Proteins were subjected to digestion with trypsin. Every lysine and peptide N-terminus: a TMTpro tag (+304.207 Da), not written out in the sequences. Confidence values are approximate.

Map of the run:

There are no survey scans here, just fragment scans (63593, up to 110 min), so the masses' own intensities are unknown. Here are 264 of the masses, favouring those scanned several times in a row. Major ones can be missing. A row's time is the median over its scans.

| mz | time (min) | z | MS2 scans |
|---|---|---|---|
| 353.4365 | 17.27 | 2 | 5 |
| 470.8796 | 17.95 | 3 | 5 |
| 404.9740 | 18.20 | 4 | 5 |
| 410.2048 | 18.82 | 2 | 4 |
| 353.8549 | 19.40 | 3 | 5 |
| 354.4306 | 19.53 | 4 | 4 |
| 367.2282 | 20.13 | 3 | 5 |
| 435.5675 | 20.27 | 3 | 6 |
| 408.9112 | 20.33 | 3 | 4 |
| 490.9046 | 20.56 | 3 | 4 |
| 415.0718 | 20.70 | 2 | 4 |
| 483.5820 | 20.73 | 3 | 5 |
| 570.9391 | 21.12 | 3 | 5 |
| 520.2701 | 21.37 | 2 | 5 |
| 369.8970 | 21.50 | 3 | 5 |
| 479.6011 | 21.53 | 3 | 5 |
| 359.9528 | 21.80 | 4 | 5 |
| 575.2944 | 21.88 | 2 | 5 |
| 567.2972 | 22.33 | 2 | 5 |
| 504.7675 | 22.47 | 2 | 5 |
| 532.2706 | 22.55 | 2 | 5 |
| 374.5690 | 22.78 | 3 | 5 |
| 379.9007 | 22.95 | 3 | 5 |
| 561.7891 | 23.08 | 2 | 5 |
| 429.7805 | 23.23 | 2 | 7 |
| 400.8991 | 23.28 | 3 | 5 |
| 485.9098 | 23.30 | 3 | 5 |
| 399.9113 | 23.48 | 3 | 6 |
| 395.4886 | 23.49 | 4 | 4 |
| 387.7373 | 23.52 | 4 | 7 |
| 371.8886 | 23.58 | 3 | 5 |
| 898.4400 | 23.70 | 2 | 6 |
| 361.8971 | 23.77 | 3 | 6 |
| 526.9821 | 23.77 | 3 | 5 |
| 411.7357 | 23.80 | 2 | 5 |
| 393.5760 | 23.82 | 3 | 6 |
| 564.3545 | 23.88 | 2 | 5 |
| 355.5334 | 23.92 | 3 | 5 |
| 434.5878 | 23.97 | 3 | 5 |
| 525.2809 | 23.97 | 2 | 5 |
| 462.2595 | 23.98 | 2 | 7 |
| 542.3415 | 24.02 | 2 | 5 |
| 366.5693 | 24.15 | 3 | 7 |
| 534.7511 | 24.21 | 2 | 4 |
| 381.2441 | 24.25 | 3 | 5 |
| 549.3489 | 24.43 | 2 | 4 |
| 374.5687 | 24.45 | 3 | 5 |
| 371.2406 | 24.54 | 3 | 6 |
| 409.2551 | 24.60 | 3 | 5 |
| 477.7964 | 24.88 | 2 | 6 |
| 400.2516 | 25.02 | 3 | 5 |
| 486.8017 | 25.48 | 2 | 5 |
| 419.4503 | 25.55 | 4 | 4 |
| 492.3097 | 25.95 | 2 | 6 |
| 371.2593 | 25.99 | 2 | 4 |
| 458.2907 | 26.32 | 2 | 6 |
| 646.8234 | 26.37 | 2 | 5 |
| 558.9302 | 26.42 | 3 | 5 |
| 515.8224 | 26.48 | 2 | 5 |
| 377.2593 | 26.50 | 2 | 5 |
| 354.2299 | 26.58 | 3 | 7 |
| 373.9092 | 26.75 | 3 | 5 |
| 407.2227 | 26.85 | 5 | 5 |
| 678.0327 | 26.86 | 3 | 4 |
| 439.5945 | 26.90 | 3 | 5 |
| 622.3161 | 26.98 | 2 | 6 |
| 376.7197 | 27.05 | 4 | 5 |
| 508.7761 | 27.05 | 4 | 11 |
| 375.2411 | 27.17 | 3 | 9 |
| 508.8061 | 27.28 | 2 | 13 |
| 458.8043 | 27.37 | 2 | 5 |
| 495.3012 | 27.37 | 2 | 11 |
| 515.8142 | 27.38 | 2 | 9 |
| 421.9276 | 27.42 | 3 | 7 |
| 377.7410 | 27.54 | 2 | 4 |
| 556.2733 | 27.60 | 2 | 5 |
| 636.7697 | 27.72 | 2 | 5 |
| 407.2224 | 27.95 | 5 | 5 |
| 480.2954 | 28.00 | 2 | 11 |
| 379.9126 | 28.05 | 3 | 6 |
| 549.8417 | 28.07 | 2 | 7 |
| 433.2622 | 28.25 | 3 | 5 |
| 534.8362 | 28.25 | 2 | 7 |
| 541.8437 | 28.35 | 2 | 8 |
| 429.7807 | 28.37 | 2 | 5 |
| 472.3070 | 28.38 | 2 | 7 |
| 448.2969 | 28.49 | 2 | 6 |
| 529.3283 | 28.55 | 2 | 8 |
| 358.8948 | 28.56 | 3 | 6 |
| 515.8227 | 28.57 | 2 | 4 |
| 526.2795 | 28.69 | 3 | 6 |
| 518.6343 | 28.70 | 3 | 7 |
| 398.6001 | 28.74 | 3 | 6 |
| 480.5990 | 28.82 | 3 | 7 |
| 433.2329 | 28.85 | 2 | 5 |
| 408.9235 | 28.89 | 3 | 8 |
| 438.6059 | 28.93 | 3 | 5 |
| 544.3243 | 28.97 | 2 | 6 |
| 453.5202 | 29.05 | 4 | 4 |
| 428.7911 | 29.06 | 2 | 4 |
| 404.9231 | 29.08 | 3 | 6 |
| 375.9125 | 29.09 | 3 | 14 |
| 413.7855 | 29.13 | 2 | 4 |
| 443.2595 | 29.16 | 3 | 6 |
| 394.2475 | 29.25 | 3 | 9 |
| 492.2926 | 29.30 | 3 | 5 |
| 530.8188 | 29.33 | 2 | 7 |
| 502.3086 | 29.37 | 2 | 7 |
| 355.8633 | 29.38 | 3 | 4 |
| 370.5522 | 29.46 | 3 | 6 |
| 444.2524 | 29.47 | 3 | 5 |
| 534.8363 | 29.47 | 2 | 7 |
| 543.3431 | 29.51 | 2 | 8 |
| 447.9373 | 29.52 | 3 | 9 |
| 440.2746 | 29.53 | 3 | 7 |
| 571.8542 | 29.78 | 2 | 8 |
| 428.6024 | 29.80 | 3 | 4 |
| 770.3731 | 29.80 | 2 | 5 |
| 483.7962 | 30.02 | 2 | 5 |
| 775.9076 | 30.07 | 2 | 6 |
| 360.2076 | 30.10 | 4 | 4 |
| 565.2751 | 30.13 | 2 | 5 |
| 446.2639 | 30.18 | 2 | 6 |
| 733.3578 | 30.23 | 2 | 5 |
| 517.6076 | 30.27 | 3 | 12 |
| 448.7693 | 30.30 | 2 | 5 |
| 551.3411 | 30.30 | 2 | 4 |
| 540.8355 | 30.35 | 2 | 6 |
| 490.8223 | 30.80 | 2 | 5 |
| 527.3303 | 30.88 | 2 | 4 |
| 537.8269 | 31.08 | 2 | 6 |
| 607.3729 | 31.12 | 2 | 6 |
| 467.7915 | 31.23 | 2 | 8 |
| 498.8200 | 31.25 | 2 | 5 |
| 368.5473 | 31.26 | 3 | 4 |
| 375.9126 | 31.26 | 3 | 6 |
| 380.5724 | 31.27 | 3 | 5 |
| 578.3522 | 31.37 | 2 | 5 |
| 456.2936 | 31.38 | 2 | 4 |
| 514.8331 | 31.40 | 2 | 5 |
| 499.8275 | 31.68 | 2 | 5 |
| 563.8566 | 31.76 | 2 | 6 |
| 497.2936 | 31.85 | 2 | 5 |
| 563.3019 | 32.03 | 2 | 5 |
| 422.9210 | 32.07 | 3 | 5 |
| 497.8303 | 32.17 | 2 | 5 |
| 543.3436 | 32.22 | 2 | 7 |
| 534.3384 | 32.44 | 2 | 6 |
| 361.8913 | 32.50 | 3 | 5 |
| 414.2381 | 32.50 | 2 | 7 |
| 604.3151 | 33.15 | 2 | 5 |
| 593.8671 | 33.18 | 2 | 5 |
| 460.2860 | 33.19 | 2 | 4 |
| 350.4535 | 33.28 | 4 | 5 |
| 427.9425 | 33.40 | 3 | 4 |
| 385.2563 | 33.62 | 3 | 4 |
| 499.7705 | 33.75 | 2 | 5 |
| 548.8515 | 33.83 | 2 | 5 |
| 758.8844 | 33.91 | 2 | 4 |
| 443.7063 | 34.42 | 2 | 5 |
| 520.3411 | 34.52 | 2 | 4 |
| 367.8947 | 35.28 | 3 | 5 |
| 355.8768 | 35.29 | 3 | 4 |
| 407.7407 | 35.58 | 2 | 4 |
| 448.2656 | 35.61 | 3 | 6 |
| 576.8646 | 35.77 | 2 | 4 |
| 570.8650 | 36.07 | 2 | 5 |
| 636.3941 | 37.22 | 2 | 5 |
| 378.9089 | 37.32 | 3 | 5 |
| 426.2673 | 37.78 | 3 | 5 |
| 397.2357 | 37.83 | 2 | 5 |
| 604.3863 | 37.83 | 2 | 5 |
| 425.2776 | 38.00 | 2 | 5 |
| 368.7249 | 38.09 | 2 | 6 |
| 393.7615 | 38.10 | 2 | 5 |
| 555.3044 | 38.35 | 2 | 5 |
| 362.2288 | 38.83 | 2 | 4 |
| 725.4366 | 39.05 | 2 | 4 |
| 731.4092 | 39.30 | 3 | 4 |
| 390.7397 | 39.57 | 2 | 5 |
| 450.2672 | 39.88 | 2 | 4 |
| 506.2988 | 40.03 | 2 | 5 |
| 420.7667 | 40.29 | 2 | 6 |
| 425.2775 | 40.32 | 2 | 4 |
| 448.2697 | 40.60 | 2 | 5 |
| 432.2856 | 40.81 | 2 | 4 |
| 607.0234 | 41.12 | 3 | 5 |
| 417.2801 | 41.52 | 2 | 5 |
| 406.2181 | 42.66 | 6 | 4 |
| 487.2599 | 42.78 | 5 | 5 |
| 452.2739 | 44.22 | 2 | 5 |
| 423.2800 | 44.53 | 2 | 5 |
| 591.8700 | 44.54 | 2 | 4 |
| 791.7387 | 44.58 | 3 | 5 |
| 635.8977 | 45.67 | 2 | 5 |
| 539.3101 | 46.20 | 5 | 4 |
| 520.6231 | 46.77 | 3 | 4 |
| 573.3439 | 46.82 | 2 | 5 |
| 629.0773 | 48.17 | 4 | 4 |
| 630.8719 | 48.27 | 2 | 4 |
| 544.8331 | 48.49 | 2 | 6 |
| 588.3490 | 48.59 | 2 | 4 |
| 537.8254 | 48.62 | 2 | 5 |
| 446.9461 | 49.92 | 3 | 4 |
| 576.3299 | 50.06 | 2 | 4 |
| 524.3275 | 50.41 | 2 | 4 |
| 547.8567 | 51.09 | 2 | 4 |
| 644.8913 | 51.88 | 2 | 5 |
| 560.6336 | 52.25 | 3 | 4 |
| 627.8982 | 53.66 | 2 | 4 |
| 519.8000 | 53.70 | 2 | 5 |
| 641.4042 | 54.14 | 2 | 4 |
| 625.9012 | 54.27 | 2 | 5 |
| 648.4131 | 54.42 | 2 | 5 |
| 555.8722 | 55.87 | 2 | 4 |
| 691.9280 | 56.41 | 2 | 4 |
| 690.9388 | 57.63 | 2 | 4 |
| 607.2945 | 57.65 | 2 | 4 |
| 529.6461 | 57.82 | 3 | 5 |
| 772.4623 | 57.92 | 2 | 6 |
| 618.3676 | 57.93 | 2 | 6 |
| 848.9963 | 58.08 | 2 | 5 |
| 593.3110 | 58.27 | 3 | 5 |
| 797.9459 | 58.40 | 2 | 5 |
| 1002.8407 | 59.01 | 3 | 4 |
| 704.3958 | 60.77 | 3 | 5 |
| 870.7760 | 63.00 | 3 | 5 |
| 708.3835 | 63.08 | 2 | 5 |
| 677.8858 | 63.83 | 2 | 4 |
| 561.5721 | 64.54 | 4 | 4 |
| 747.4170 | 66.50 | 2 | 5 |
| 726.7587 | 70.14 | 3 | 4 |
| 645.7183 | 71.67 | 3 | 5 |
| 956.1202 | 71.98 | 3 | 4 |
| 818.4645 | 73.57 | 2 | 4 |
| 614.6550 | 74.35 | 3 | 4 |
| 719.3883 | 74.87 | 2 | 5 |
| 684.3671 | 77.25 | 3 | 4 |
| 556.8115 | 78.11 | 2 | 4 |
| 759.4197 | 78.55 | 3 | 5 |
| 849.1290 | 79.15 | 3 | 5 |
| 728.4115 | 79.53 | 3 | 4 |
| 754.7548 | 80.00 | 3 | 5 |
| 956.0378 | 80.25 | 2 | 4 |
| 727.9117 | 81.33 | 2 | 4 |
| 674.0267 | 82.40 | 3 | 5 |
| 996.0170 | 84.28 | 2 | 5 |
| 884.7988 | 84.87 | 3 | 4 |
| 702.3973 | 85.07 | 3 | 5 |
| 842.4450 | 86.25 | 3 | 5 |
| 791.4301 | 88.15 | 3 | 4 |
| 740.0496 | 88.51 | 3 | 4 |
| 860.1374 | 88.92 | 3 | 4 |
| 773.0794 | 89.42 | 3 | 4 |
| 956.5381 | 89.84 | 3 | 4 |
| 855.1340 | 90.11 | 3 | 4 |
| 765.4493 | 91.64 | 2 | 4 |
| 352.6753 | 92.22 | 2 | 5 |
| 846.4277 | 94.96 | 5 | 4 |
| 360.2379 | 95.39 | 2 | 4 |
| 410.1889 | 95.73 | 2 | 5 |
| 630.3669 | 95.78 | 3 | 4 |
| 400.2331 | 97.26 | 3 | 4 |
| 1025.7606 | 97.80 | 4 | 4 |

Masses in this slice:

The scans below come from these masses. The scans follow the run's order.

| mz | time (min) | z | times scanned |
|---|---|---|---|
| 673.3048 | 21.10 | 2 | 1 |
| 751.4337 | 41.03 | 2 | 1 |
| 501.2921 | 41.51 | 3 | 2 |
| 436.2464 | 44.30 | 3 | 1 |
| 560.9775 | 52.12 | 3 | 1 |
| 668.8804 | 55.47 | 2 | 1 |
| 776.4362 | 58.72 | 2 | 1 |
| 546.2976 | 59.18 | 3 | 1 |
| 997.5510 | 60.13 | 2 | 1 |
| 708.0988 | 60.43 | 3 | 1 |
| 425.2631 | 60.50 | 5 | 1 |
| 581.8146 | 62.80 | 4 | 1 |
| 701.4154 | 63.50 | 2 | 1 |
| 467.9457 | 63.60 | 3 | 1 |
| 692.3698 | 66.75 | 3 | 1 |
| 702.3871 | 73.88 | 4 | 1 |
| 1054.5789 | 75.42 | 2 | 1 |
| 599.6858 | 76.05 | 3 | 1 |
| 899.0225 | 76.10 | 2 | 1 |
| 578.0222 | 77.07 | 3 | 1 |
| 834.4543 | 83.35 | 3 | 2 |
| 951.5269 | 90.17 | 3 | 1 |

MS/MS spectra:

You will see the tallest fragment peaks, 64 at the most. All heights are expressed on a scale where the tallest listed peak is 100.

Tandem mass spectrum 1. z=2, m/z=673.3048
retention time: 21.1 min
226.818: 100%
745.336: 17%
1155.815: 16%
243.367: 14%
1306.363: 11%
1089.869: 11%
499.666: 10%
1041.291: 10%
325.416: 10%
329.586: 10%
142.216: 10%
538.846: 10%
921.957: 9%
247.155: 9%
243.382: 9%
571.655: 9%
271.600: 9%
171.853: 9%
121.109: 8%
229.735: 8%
Candidate: no reliable match

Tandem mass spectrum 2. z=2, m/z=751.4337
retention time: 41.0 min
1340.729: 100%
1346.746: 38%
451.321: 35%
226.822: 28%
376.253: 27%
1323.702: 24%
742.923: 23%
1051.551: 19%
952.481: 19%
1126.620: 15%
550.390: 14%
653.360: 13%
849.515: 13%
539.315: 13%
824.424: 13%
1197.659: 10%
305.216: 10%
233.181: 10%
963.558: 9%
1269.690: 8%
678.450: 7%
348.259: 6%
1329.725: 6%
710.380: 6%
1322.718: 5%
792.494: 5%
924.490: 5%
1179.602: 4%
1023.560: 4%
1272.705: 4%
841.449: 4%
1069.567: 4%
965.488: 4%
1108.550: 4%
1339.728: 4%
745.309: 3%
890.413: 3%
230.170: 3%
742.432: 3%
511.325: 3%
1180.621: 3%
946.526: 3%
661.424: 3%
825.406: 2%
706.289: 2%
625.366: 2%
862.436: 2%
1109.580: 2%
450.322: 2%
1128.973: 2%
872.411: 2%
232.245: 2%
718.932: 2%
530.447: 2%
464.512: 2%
Candidate: AYNGNQVK
Probability correct: 99%
Other candidates: none
Peak identities: 305.216 intact tag; 348.259 a1; 376.253 b1; 451.321 y1; 511.325 a2; 539.315 b2; 550.390 y2; 625.366 a3; 653.360 b3; 661.424 y3-NH3; 678.450 y3; 710.380 b4; 742.432 precursor-H2O^2+; 742.923 precursor-NH3^2+; 792.494 y4; 824.424 b5; 849.515 y5; 924.490 a6; 946.526 y6-NH3; 952.481 b6; 963.558 y6; 1023.560 a7; 1051.551 b7; 1126.620 y7

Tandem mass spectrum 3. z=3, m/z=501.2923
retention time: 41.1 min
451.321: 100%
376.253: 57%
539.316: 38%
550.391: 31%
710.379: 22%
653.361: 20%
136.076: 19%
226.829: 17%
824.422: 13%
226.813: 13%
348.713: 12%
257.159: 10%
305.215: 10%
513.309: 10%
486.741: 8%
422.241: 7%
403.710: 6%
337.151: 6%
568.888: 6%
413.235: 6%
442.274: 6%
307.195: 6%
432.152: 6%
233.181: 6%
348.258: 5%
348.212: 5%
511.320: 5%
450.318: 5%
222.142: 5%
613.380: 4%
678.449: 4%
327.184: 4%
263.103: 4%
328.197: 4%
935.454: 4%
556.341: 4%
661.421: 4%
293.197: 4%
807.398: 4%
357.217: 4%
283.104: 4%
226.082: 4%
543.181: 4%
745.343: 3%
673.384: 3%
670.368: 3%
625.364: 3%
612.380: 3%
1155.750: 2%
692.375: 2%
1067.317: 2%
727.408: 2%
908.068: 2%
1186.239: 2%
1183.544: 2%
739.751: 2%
Same neutral mass as scan 2, in a different charge state and at about the same time. Shared peaks include that scan's b1, b2, b3, b4, b5, y1, y2 and y3.
Candidate: AYNGNQVK
Probability correct: 99%
Other candidates: none
Peak identities: 136.076 imm Y; 305.215 intact tag; 348.258 a1; 376.253 b1; 451.321 y1; 511.320 a2; 539.316 b2; 550.391 y2; 625.364 a3; 653.361 b3; 661.421 y3-NH3; 678.449 y3; 692.375 b4-H2O; 710.379 b4; 807.398 b5-NH3; 824.422 b5; 935.454 b6-NH3

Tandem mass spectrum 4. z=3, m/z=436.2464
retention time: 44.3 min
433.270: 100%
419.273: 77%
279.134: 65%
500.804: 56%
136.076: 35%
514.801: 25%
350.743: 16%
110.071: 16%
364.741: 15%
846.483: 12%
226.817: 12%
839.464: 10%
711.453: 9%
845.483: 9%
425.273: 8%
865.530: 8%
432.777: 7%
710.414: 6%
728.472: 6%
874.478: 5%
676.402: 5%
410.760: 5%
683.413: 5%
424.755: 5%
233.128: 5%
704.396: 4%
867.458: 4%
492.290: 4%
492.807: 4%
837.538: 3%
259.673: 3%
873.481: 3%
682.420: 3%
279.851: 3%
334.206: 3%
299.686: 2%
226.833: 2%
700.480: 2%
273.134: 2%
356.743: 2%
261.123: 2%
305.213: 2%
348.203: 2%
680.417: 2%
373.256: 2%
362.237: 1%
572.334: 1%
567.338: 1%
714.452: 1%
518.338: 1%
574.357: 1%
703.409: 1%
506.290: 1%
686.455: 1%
Candidate: GRPLHYPY
Probability correct: 90%
Other candidates: none
Peak identities: 110.071 imm H; 136.076 imm Y; 259.673 b2^2+; 261.123 y2-H2O; 279.134 y2; 299.686 b3-NH3^2+; 305.213 intact tag; 348.203 int(PLH); 362.237 b1; 364.741 b4^2+; 424.755 b5-NH3^2+; 433.270 b5^2+; 506.290 b6-NH3^2+; 514.801 b6^2+; 518.338 b2; 700.480 a4; 711.453 b4-NH3; 728.472 b4; 837.538 a5; 865.530 b5

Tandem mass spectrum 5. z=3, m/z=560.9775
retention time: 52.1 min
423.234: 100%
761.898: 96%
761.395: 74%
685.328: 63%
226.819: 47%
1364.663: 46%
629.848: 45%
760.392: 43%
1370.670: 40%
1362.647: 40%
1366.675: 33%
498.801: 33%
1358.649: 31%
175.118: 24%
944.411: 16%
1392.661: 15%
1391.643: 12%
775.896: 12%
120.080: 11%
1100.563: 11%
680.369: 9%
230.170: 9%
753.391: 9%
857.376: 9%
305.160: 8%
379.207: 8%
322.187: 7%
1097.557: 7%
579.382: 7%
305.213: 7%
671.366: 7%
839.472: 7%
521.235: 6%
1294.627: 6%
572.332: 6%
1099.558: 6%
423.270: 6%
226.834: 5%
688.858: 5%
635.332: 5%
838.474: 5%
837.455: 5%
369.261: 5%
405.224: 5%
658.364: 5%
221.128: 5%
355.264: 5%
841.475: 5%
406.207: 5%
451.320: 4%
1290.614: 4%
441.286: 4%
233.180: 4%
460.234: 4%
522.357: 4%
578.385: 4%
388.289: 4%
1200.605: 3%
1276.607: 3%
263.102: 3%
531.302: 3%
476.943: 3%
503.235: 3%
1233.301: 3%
Candidate: KSGDFDTFR
Probability correct: 99%
Other candidates: none
Peak identities: 120.080 imm F; 175.118 y1; 305.160 y2-NH3; 305.213 intact tag; 322.187 y2; 369.261 b1^2+; 405.224 y3-H2O; 406.207 y3-NH3; 423.234 y3; 441.286 b3^2+; 498.801 b4^2+; 521.235 y4-NH3; 572.332 b5^2+; 629.848 b6^2+; 671.366 b7-H2O^2+; 680.369 b7^2+; 685.328 y5; 857.376 y7; 944.411 y8

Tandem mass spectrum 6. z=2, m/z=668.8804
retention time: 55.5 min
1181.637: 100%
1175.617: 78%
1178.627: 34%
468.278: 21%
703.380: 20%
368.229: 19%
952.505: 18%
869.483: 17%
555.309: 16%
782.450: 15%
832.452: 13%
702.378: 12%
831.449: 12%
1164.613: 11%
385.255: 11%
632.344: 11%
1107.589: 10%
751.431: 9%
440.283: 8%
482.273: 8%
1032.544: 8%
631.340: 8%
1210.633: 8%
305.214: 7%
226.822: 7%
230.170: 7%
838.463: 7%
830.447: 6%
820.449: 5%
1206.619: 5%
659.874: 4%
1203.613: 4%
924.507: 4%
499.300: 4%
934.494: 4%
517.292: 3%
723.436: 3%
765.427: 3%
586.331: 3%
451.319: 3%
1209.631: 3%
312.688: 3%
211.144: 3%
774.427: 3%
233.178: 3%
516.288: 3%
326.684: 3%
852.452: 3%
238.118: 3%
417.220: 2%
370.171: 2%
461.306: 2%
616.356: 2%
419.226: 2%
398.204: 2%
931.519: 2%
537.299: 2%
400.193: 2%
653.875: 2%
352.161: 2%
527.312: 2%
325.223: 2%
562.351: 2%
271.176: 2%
Candidate: YSPVSNPLR
Probability correct: 99%
Other candidates: none
Peak identities: 271.176 y2-NH3; 305.214 intact tag; 368.229 y3-NH3; 385.255 y3; 398.204 int(PVSN); 440.283 a1; 468.278 b1; 482.273 y4-NH3; 499.300 y4; 527.312 a2; 537.299 b2-H2O; 555.309 b2; 586.331 y5; 659.874 precursor-H2O^2+; 723.436 a4; 751.431 b4; 765.427 y7-NH3; 782.450 y7; 820.449 b5-H2O; 838.463 b5; 852.452 y8-NH3; 869.483 y8; 924.507 a6; 934.494 b6-H2O; 952.505 b6
Likely interfering peptide: YYAPGTNVGGTVVGGQR/3 at m/z 667.36, with 417.220 y4; 516.288 y5; 631.340 b2; 702.378 b3; 830.447 y9

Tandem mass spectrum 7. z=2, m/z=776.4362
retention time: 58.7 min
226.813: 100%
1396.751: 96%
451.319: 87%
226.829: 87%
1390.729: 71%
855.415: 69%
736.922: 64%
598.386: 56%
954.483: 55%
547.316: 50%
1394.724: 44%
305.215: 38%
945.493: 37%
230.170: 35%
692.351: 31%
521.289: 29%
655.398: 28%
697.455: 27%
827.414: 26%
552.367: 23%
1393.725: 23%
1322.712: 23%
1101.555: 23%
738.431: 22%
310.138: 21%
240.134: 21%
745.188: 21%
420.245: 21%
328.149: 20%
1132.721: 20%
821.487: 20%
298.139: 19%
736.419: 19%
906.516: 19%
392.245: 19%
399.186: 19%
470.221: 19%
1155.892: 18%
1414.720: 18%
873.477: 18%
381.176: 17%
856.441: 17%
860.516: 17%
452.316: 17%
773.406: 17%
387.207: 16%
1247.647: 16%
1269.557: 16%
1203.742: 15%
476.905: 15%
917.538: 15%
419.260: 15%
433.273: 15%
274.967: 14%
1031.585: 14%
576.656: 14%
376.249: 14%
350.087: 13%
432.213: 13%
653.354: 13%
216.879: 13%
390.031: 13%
Candidate: SENGYVFK
Probability correct: 99%
Other candidates: none
Peak identities: 305.215 intact tag; 392.245 b1; 451.319 y1; 521.289 b2; 598.386 y2; 692.351 b4; 697.455 y3; 855.415 b5; 860.516 y4; 917.538 y5; 954.483 b6; 1031.585 y6; 1101.555 b7

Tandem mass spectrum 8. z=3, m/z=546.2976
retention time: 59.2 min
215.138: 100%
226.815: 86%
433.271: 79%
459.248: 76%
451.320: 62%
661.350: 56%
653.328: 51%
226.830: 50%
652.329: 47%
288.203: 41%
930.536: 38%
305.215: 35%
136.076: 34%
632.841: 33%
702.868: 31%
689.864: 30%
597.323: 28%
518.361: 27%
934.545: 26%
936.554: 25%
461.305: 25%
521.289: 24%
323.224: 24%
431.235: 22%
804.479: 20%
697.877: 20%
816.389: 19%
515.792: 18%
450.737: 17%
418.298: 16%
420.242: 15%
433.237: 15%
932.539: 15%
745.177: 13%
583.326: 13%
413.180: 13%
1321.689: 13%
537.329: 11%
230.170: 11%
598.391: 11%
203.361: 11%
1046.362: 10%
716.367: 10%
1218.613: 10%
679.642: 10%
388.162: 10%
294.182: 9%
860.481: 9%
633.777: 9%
Candidate: GHRFDIYAGTPV
Probability correct: 75%
Other candidates: none
Peak identities: 136.076 imm Y; 215.138 y2; 305.215 intact tag; 450.737 b5-NH3^2+; 459.248 b5^2+; 515.792 b6^2+; 597.323 b7^2+; 632.841 b8^2+; 661.350 b9^2+; 702.868 b10-H2O^2+; 1321.689 b9

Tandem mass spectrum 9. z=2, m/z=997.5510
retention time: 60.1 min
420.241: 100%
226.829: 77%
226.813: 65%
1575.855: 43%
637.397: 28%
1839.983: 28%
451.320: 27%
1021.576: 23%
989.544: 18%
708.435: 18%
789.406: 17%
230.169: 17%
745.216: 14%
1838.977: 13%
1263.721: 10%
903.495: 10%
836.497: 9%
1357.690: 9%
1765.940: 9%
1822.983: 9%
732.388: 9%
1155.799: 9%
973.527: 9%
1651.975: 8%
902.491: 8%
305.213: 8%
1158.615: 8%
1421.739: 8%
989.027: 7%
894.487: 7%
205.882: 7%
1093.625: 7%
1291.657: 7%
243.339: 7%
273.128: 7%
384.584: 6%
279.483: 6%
Candidate: DPSQGLAGQQAWK
Probability correct: 99%
Other candidates: none
Peak identities: 305.213 intact tag; 420.241 b1; 451.320 y1; 637.397 y2; 708.435 y3; 732.388 b4; 789.406 b5; 836.497 y4; 902.491 b6; 973.527 b7; 989.027 precursor-NH3^2+; 1021.576 y6; 1158.615 b9; 1357.690 b11

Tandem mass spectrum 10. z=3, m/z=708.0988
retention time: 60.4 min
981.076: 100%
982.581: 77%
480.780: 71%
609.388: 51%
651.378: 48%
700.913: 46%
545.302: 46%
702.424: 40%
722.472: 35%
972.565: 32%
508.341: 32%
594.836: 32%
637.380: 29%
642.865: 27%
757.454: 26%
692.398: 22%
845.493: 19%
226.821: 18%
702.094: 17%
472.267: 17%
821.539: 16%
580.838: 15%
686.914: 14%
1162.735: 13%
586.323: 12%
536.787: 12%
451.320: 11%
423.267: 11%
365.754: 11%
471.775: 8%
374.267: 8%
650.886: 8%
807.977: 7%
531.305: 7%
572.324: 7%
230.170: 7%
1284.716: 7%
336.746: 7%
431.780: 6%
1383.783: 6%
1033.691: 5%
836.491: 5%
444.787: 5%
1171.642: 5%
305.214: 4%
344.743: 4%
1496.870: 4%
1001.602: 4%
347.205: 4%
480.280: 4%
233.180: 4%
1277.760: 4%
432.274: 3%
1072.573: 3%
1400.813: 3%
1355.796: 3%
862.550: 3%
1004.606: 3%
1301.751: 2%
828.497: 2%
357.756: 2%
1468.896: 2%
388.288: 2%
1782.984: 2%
Candidate: IRRDDEVIVLTGK
Probability correct: 99%
Other candidates: none
Peak identities: 305.214 intact tag; 365.754 b3^2+; 423.267 b4^2+; 451.320 y1; 471.775 b5-H2O^2+; 472.267 b5-NH3^2+; 480.780 b5^2+; 508.341 y2; 536.787 b6-NH3^2+; 545.302 b6^2+; 586.323 b7-NH3^2+; 594.836 b7^2+; 609.388 y3; 642.865 b8-NH3^2+; 651.378 b8^2+; 692.398 b9-NH3^2+; 700.913 b9^2+; 702.094 precursor-H2O^3+; 702.424 precursor-NH3^3+; 722.472 y4; 757.454 b10^2+; 807.977 b11^2+; 821.539 y5; 828.497 b4-NH3; 836.491 b12^2+; 1033.691 y7; 1072.573 b6-NH3; 1162.735 y8; 1171.642 b7-NH3; 1277.760 y9; 1284.716 b8-NH3; 1301.751 b8; 1383.783 b9-NH3; 1400.813 b9; 1496.870 b10-NH3

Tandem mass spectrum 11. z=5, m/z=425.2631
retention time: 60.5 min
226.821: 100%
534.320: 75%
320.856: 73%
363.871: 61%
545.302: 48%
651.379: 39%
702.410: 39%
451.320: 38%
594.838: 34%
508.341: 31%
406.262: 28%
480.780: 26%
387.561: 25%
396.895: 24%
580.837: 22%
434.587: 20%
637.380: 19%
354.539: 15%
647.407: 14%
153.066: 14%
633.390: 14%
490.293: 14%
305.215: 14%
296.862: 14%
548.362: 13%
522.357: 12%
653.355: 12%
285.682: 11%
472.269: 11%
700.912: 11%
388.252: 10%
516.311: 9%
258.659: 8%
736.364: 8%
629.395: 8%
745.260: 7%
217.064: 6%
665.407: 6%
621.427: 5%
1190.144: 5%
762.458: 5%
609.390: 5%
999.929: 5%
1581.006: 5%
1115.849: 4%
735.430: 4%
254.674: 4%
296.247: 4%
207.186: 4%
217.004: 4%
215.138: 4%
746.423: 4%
Same neutral mass as scan 10, in a different charge state and at about the same time. Shared peaks include that scan's b5^2+, b6^2+, b7^2+, b8^2+, b9^2+, y1, y2 and y3.
Candidate: IRRDDEVIVLTGK
Probability correct: 99%
Other candidates: none
Peak identities: 215.138 int(LT); 254.674 y2^2+; 305.215 intact tag; 320.856 b5^3+; 363.871 b6^3+; 396.895 b7^3+; 434.587 b8^3+; 451.320 y1; 472.269 b5-NH3^2+; 480.780 b5^2+; 508.341 y2; 545.302 b6^2+; 594.838 b7^2+; 609.390 y3; 651.379 b8^2+; 700.912 b9^2+

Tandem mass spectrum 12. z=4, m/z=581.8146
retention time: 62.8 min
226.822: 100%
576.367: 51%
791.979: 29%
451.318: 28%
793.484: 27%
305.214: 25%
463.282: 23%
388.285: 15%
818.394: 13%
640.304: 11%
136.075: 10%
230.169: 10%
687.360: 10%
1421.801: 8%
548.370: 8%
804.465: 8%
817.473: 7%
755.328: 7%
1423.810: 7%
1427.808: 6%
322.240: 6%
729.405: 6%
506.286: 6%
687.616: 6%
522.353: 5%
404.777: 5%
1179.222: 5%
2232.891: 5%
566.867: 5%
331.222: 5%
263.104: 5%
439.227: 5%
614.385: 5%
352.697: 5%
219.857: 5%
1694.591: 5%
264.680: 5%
Candidate: GTLIDGKEFDNSYTR
Probability correct: 99%
Other candidates: none
Peak identities: 136.075 imm Y; 305.214 intact tag; 439.227 y3; 463.282 b2; 548.370 a3; 576.367 b3; 640.304 y5; 755.328 y6; 804.465 b5; 818.394 y11^2+

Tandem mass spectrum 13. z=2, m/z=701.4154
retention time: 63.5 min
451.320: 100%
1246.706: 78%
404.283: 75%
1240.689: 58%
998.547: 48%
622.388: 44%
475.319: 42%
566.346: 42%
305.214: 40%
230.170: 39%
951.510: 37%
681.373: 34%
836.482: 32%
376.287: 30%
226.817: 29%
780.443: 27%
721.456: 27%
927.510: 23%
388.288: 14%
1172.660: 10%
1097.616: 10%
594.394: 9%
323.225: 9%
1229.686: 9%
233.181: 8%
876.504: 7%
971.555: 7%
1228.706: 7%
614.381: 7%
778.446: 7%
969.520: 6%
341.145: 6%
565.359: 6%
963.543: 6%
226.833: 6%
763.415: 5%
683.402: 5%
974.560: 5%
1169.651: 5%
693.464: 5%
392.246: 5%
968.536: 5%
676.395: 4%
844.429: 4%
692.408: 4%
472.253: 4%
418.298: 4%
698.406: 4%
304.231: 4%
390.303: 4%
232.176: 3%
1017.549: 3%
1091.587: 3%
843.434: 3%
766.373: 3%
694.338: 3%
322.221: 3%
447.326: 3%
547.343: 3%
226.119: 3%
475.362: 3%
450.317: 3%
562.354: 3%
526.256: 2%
Candidate: VAFVDDK
Probability correct: 99%
Other candidates: none
Peak identities: 305.214 intact tag; 376.287 a1; 404.283 b1; 447.326 a2; 451.320 y1; 475.319 b2; 566.346 y2; 594.394 a3; 622.388 b3; 681.373 y3; 692.408 precursor-H2O^2+; 693.464 a4; 721.456 b4; 763.415 y4-NH3; 780.443 y4; 836.482 b5; 927.510 y5; 951.510 b6; 998.547 y6
Likely interfering peptide: SIGNTVSPQDVMNK/3 at m/z 700.05, with 562.354 b3; 565.359 y2; 676.395 b4; 876.504 b6; 963.543 b7

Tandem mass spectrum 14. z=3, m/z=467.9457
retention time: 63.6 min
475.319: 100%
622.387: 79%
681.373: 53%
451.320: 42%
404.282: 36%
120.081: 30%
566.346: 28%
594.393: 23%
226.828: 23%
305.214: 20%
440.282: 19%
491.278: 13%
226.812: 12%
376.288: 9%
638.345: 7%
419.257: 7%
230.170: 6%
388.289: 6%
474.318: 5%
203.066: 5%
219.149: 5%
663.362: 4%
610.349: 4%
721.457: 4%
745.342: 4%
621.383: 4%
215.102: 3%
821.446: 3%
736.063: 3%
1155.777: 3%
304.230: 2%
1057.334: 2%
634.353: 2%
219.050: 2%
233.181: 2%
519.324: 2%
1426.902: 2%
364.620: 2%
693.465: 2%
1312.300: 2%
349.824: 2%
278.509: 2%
Same neutral mass as scan 13, at another charge and at about the same time. Shared peaks include scan 13's b1, b2, b3, b4, y1, y2 and y3.
Candidate: VAFVDDK
Probability correct: 99%
Other candidates: none
Peak identities: 120.081 imm F; 215.102 int(VD); 305.214 intact tag; 376.288 a1; 404.282 b1; 451.320 y1; 475.319 b2; 566.346 y2; 594.393 a3; 622.387 b3; 663.362 y3-H2O; 681.373 y3; 693.465 a4; 721.457 b4

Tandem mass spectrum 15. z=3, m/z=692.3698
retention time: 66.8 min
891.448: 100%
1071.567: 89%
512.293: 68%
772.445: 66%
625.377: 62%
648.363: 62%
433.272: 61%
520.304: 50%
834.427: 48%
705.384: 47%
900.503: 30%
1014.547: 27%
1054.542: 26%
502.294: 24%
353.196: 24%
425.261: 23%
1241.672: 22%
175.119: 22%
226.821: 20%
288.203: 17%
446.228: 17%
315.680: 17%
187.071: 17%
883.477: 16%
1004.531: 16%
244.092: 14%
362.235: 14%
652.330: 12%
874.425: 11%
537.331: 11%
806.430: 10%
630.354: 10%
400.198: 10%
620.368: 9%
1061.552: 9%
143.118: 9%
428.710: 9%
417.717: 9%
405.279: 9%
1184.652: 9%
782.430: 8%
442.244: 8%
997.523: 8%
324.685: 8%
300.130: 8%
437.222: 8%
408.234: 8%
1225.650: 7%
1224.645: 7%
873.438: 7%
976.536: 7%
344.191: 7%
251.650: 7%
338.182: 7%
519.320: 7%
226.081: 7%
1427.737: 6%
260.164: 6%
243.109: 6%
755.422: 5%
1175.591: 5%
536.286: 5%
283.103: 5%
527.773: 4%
Candidate: GASQGEGLGNQFLSHIR
Probability correct: 99%
Other candidates: none
Peak identities: 175.119 y1; 187.071 int(GE); 226.081 int(GEG-H2O); 243.109 int(NQ); 244.092 int(GEG); 288.203 y2; 300.130 int(GNQ); 338.182 int(LSH); 362.235 b1; 405.279 a2; 408.234 y3-NH3; 425.261 y3; 433.272 b2; 442.244 y7-NH3^2+; 502.294 b3-H2O; 512.293 y4; 520.304 b3; 527.773 y9-NH3^2+; 536.286 y9^2+; 620.368 a4; 625.377 y5; 630.354 b4-H2O; 648.363 b4; 705.384 b5; 755.422 y6-NH3; 772.445 y6; 806.430 a6; 834.427 b6; 873.438 b7-H2O; 874.425 b7-NH3; 883.477 y7-NH3; 891.448 b7; 900.503 y7; 976.536 a8; 997.523 y8-NH3; 1004.531 b8; 1014.547 y8; 1054.542 y9-NH3; 1061.552 b9; 1071.567 y9; 1175.591 b10; 1184.652 y10; 1224.645 y11-NH3; 1225.650 y11-NH3 isotope; 1241.672 y11; 1427.737 y13

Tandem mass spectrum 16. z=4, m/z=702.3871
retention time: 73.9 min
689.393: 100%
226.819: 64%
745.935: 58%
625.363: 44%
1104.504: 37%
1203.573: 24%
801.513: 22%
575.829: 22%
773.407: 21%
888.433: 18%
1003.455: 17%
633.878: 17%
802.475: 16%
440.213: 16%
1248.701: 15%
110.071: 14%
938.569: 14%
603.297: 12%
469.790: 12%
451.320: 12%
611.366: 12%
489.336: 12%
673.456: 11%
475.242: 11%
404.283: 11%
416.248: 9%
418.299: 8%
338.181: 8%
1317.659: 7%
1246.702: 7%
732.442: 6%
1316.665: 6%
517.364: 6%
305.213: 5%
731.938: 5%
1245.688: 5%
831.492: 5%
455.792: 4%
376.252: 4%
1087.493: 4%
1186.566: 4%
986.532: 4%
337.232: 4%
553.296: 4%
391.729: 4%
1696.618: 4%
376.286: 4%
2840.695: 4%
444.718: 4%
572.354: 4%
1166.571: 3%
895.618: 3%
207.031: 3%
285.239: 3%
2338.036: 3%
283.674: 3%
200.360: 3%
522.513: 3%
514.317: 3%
Candidate: AILAQHPDVQIIVTDDGLQHYR
Probability correct: 99%
Other candidates: none
Peak identities: 110.071 imm H; 305.213 intact tag; 338.181 y2; 376.252 b1; 440.213 int(PDVQ); 444.718 y7^2+; 469.790 b6^2+; 475.242 y3; 489.336 b2; 553.296 int(PDVQI); 575.829 b8^2+; 603.297 y4; 625.363 b9^2+; 673.456 b4; 689.393 b10^2+; 745.935 b11^2+; 773.407 y6; 801.513 b5; 802.475 b12^2+; 888.433 y7; 938.569 b6; 1003.455 y8; 1104.504 y9; 1203.573 y10; 1316.665 y11; 1317.659 y11 isotope

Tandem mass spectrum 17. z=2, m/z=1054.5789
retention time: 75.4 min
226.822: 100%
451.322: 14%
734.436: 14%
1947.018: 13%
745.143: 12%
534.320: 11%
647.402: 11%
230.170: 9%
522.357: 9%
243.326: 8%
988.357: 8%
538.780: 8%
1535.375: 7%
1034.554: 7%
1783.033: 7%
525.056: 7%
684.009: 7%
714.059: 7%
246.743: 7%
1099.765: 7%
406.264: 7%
Candidate: TQLSGQDYFELAK
Probability correct: 99%
Other candidates: none
Peak identities: 406.264 b1; 451.322 y1; 522.357 y2; 534.320 b2; 647.402 b3; 734.436 b4; 1034.554 b7

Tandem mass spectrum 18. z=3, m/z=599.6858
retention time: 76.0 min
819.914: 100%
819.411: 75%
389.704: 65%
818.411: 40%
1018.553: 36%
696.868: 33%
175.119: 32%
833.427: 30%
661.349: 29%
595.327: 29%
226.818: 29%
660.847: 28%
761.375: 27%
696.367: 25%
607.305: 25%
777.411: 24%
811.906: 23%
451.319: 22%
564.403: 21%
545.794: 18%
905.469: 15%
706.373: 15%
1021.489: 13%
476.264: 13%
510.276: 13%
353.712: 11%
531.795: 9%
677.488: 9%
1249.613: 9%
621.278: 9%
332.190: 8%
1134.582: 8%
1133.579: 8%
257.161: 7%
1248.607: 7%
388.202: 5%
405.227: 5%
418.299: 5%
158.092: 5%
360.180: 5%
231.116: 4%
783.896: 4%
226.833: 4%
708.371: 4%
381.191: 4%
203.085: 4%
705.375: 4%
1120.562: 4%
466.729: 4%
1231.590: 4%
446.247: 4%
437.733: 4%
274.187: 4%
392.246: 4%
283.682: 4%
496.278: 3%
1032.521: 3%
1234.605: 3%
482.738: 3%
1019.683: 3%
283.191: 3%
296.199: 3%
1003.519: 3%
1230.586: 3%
Candidate: IDDGQMGVILK
Probability correct: 90%
Other candidates: none
Peak identities: 418.299 b1; 451.319 y1; 564.403 y2; 677.488 y3; 705.375 b4; 833.427 b5; 1021.489 b7; 1120.562 b8
Likely interfering peptide: SRDDLQAVMAMVR/3 at m/z 599.32, with 175.119 y1; 274.187 y2; 405.227 y3; 476.264 y4; 607.305 y5; 706.373 y6; 777.411 y7; 905.469 y8; 1018.553 y9; 1133.579 y10; 1248.607 y11

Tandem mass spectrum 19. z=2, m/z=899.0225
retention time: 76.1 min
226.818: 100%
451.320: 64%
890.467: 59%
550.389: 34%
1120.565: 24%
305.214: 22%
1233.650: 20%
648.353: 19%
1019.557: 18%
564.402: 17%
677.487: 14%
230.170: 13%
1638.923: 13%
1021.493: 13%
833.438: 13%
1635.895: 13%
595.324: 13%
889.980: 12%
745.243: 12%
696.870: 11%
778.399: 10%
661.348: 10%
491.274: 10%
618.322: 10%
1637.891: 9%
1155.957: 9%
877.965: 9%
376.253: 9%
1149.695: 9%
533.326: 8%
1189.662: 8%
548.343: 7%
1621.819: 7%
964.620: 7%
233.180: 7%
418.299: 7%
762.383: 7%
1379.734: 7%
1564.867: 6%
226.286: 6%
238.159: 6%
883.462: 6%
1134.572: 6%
The same neutral mass as scan 18, at another charge and at about the same time. Shared peaks include that scan's b1, b5, b7, b8, y1, y2 and y3.
Candidate: IDDGQMGVILK
Probability correct: 99%
Other candidates: none
Peak identities: 305.214 intact tag; 418.299 b1; 451.320 y1; 533.326 b2; 564.402 y2; 648.353 b3; 677.487 y3; 833.438 b5; 964.620 y6; 1021.493 b7; 1120.565 b8; 1149.695 y8; 1233.650 b9

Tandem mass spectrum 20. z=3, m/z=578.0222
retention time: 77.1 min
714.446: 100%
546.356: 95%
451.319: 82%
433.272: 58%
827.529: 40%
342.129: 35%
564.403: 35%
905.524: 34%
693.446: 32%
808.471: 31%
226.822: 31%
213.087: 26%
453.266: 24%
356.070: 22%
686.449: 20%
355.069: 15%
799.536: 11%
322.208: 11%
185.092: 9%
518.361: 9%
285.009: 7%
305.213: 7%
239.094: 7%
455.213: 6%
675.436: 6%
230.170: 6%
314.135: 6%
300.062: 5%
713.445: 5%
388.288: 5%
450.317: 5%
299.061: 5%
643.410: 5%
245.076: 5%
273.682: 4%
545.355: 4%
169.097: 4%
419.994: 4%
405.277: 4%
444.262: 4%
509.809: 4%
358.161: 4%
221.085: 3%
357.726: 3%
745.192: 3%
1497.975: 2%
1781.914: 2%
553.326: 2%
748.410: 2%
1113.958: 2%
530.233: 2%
Candidate: QLPALPDELK
Probability correct: 99%
Other candidates: none
Peak identities: 169.097 int(PA); 185.092 int(PD-CO); 213.087 int(PD); 245.076 int(DE); 305.213 intact tag; 342.129 int(PDE); 358.161 int(DEL); 405.277 a1; 433.272 b1; 444.262 y5-H2O^2+; 451.319 y1; 453.266 y5^2+; 455.213 int(LPDE); 509.809 y6^2+; 518.361 a2; 546.356 b2; 564.403 y2; 643.410 b3; 675.436 y3-H2O; 686.449 a4; 693.446 y3; 714.446 b4; 799.536 a5; 808.471 y4; 827.529 b5; 905.524 y5

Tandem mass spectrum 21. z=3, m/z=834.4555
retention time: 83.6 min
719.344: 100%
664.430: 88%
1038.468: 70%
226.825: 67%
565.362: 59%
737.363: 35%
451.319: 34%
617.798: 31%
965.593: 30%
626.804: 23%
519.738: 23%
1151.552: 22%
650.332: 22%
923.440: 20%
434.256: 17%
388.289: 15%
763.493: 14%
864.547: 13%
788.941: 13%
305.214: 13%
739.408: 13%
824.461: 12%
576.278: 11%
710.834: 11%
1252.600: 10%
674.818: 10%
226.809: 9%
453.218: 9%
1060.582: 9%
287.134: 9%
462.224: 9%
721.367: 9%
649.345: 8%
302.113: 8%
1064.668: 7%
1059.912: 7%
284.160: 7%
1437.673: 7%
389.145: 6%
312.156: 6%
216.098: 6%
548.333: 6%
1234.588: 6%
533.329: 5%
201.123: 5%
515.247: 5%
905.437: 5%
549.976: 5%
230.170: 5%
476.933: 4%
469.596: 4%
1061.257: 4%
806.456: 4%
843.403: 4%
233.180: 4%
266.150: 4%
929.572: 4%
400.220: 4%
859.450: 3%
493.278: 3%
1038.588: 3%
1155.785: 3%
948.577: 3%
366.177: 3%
Candidate: ESESWDLTNAVTTVVNK
Probability correct: 90%
Other candidates: none
Peak identities: 201.123 int(VT); 216.098 int(TN); 287.134 int(TNA); 302.113 int(WD); 305.214 intact tag; 389.145 int(SWD); 400.220 int(LTNA); 434.256 b1; 451.319 y1; 548.333 y2-NH3; 565.362 y2; 650.332 b3; 664.430 y3; 737.363 b4; 763.493 y4; 864.547 y5; 905.437 b5-H2O; 923.440 b5; 965.593 y6; 1038.468 b6; 1064.668 y7; 1151.552 b7; 1234.588 b8-H2O; 1252.600 b8; 1437.673 b10

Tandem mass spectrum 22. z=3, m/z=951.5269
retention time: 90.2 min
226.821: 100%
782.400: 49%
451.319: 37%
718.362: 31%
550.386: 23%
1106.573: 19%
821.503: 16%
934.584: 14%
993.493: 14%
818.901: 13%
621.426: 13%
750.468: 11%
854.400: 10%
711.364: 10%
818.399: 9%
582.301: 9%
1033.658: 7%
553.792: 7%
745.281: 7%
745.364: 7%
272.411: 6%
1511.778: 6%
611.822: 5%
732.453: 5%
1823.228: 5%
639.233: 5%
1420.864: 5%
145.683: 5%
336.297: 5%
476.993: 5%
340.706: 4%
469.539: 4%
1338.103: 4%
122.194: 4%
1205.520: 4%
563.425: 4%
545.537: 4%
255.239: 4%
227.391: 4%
Candidate: EGGYAPNLGSNAEALAVIAEAVK
Probability correct: 99%
Other candidates: none
Peak identities: 451.319 y1; 550.386 y2; 621.426 y3; 711.364 b4; 732.453 y4-H2O; 750.468 y4; 782.400 b5; 821.503 y5; 934.584 y6; 993.493 b7; 1033.658 y7; 1106.573 b8

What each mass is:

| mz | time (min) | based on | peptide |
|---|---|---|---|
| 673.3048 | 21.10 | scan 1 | unknown |
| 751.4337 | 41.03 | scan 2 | AYNGNQVK |
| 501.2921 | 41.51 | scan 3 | AYNGNQVK |
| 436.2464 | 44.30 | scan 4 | GRPLHYPY |
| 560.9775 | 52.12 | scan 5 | KSGDFDTFR |
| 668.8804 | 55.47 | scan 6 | YSPVSNPLR |
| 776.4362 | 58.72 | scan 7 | SENGYVFK |
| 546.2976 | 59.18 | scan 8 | GHRFDIYAGTPV (uncertain) |
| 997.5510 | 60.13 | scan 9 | DPSQGLAGQQAWK |
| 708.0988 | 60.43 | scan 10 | IRRDDEVIVLTGK |
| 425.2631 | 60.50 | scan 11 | IRRDDEVIVLTGK |
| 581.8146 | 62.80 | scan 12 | GTLIDGKEFDNSYTR |
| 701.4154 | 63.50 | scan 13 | VAFVDDK |
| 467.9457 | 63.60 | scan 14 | VAFVDDK |
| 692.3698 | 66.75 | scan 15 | GASQGEGLGNQFLSHIR |
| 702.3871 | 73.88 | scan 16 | AILAQHPDVQIIVTDDGLQHYR |
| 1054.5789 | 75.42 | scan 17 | TQLSGQDYFELAK |
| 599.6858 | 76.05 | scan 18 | IDDGQMGVILK |
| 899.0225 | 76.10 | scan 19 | IDDGQMGVILK |
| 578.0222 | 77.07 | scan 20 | QLPALPDELK |
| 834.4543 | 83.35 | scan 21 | ESESWDLTNAVTTVVNK |
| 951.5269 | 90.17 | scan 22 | EGGYAPNLGSNAEALAVIAEAVK |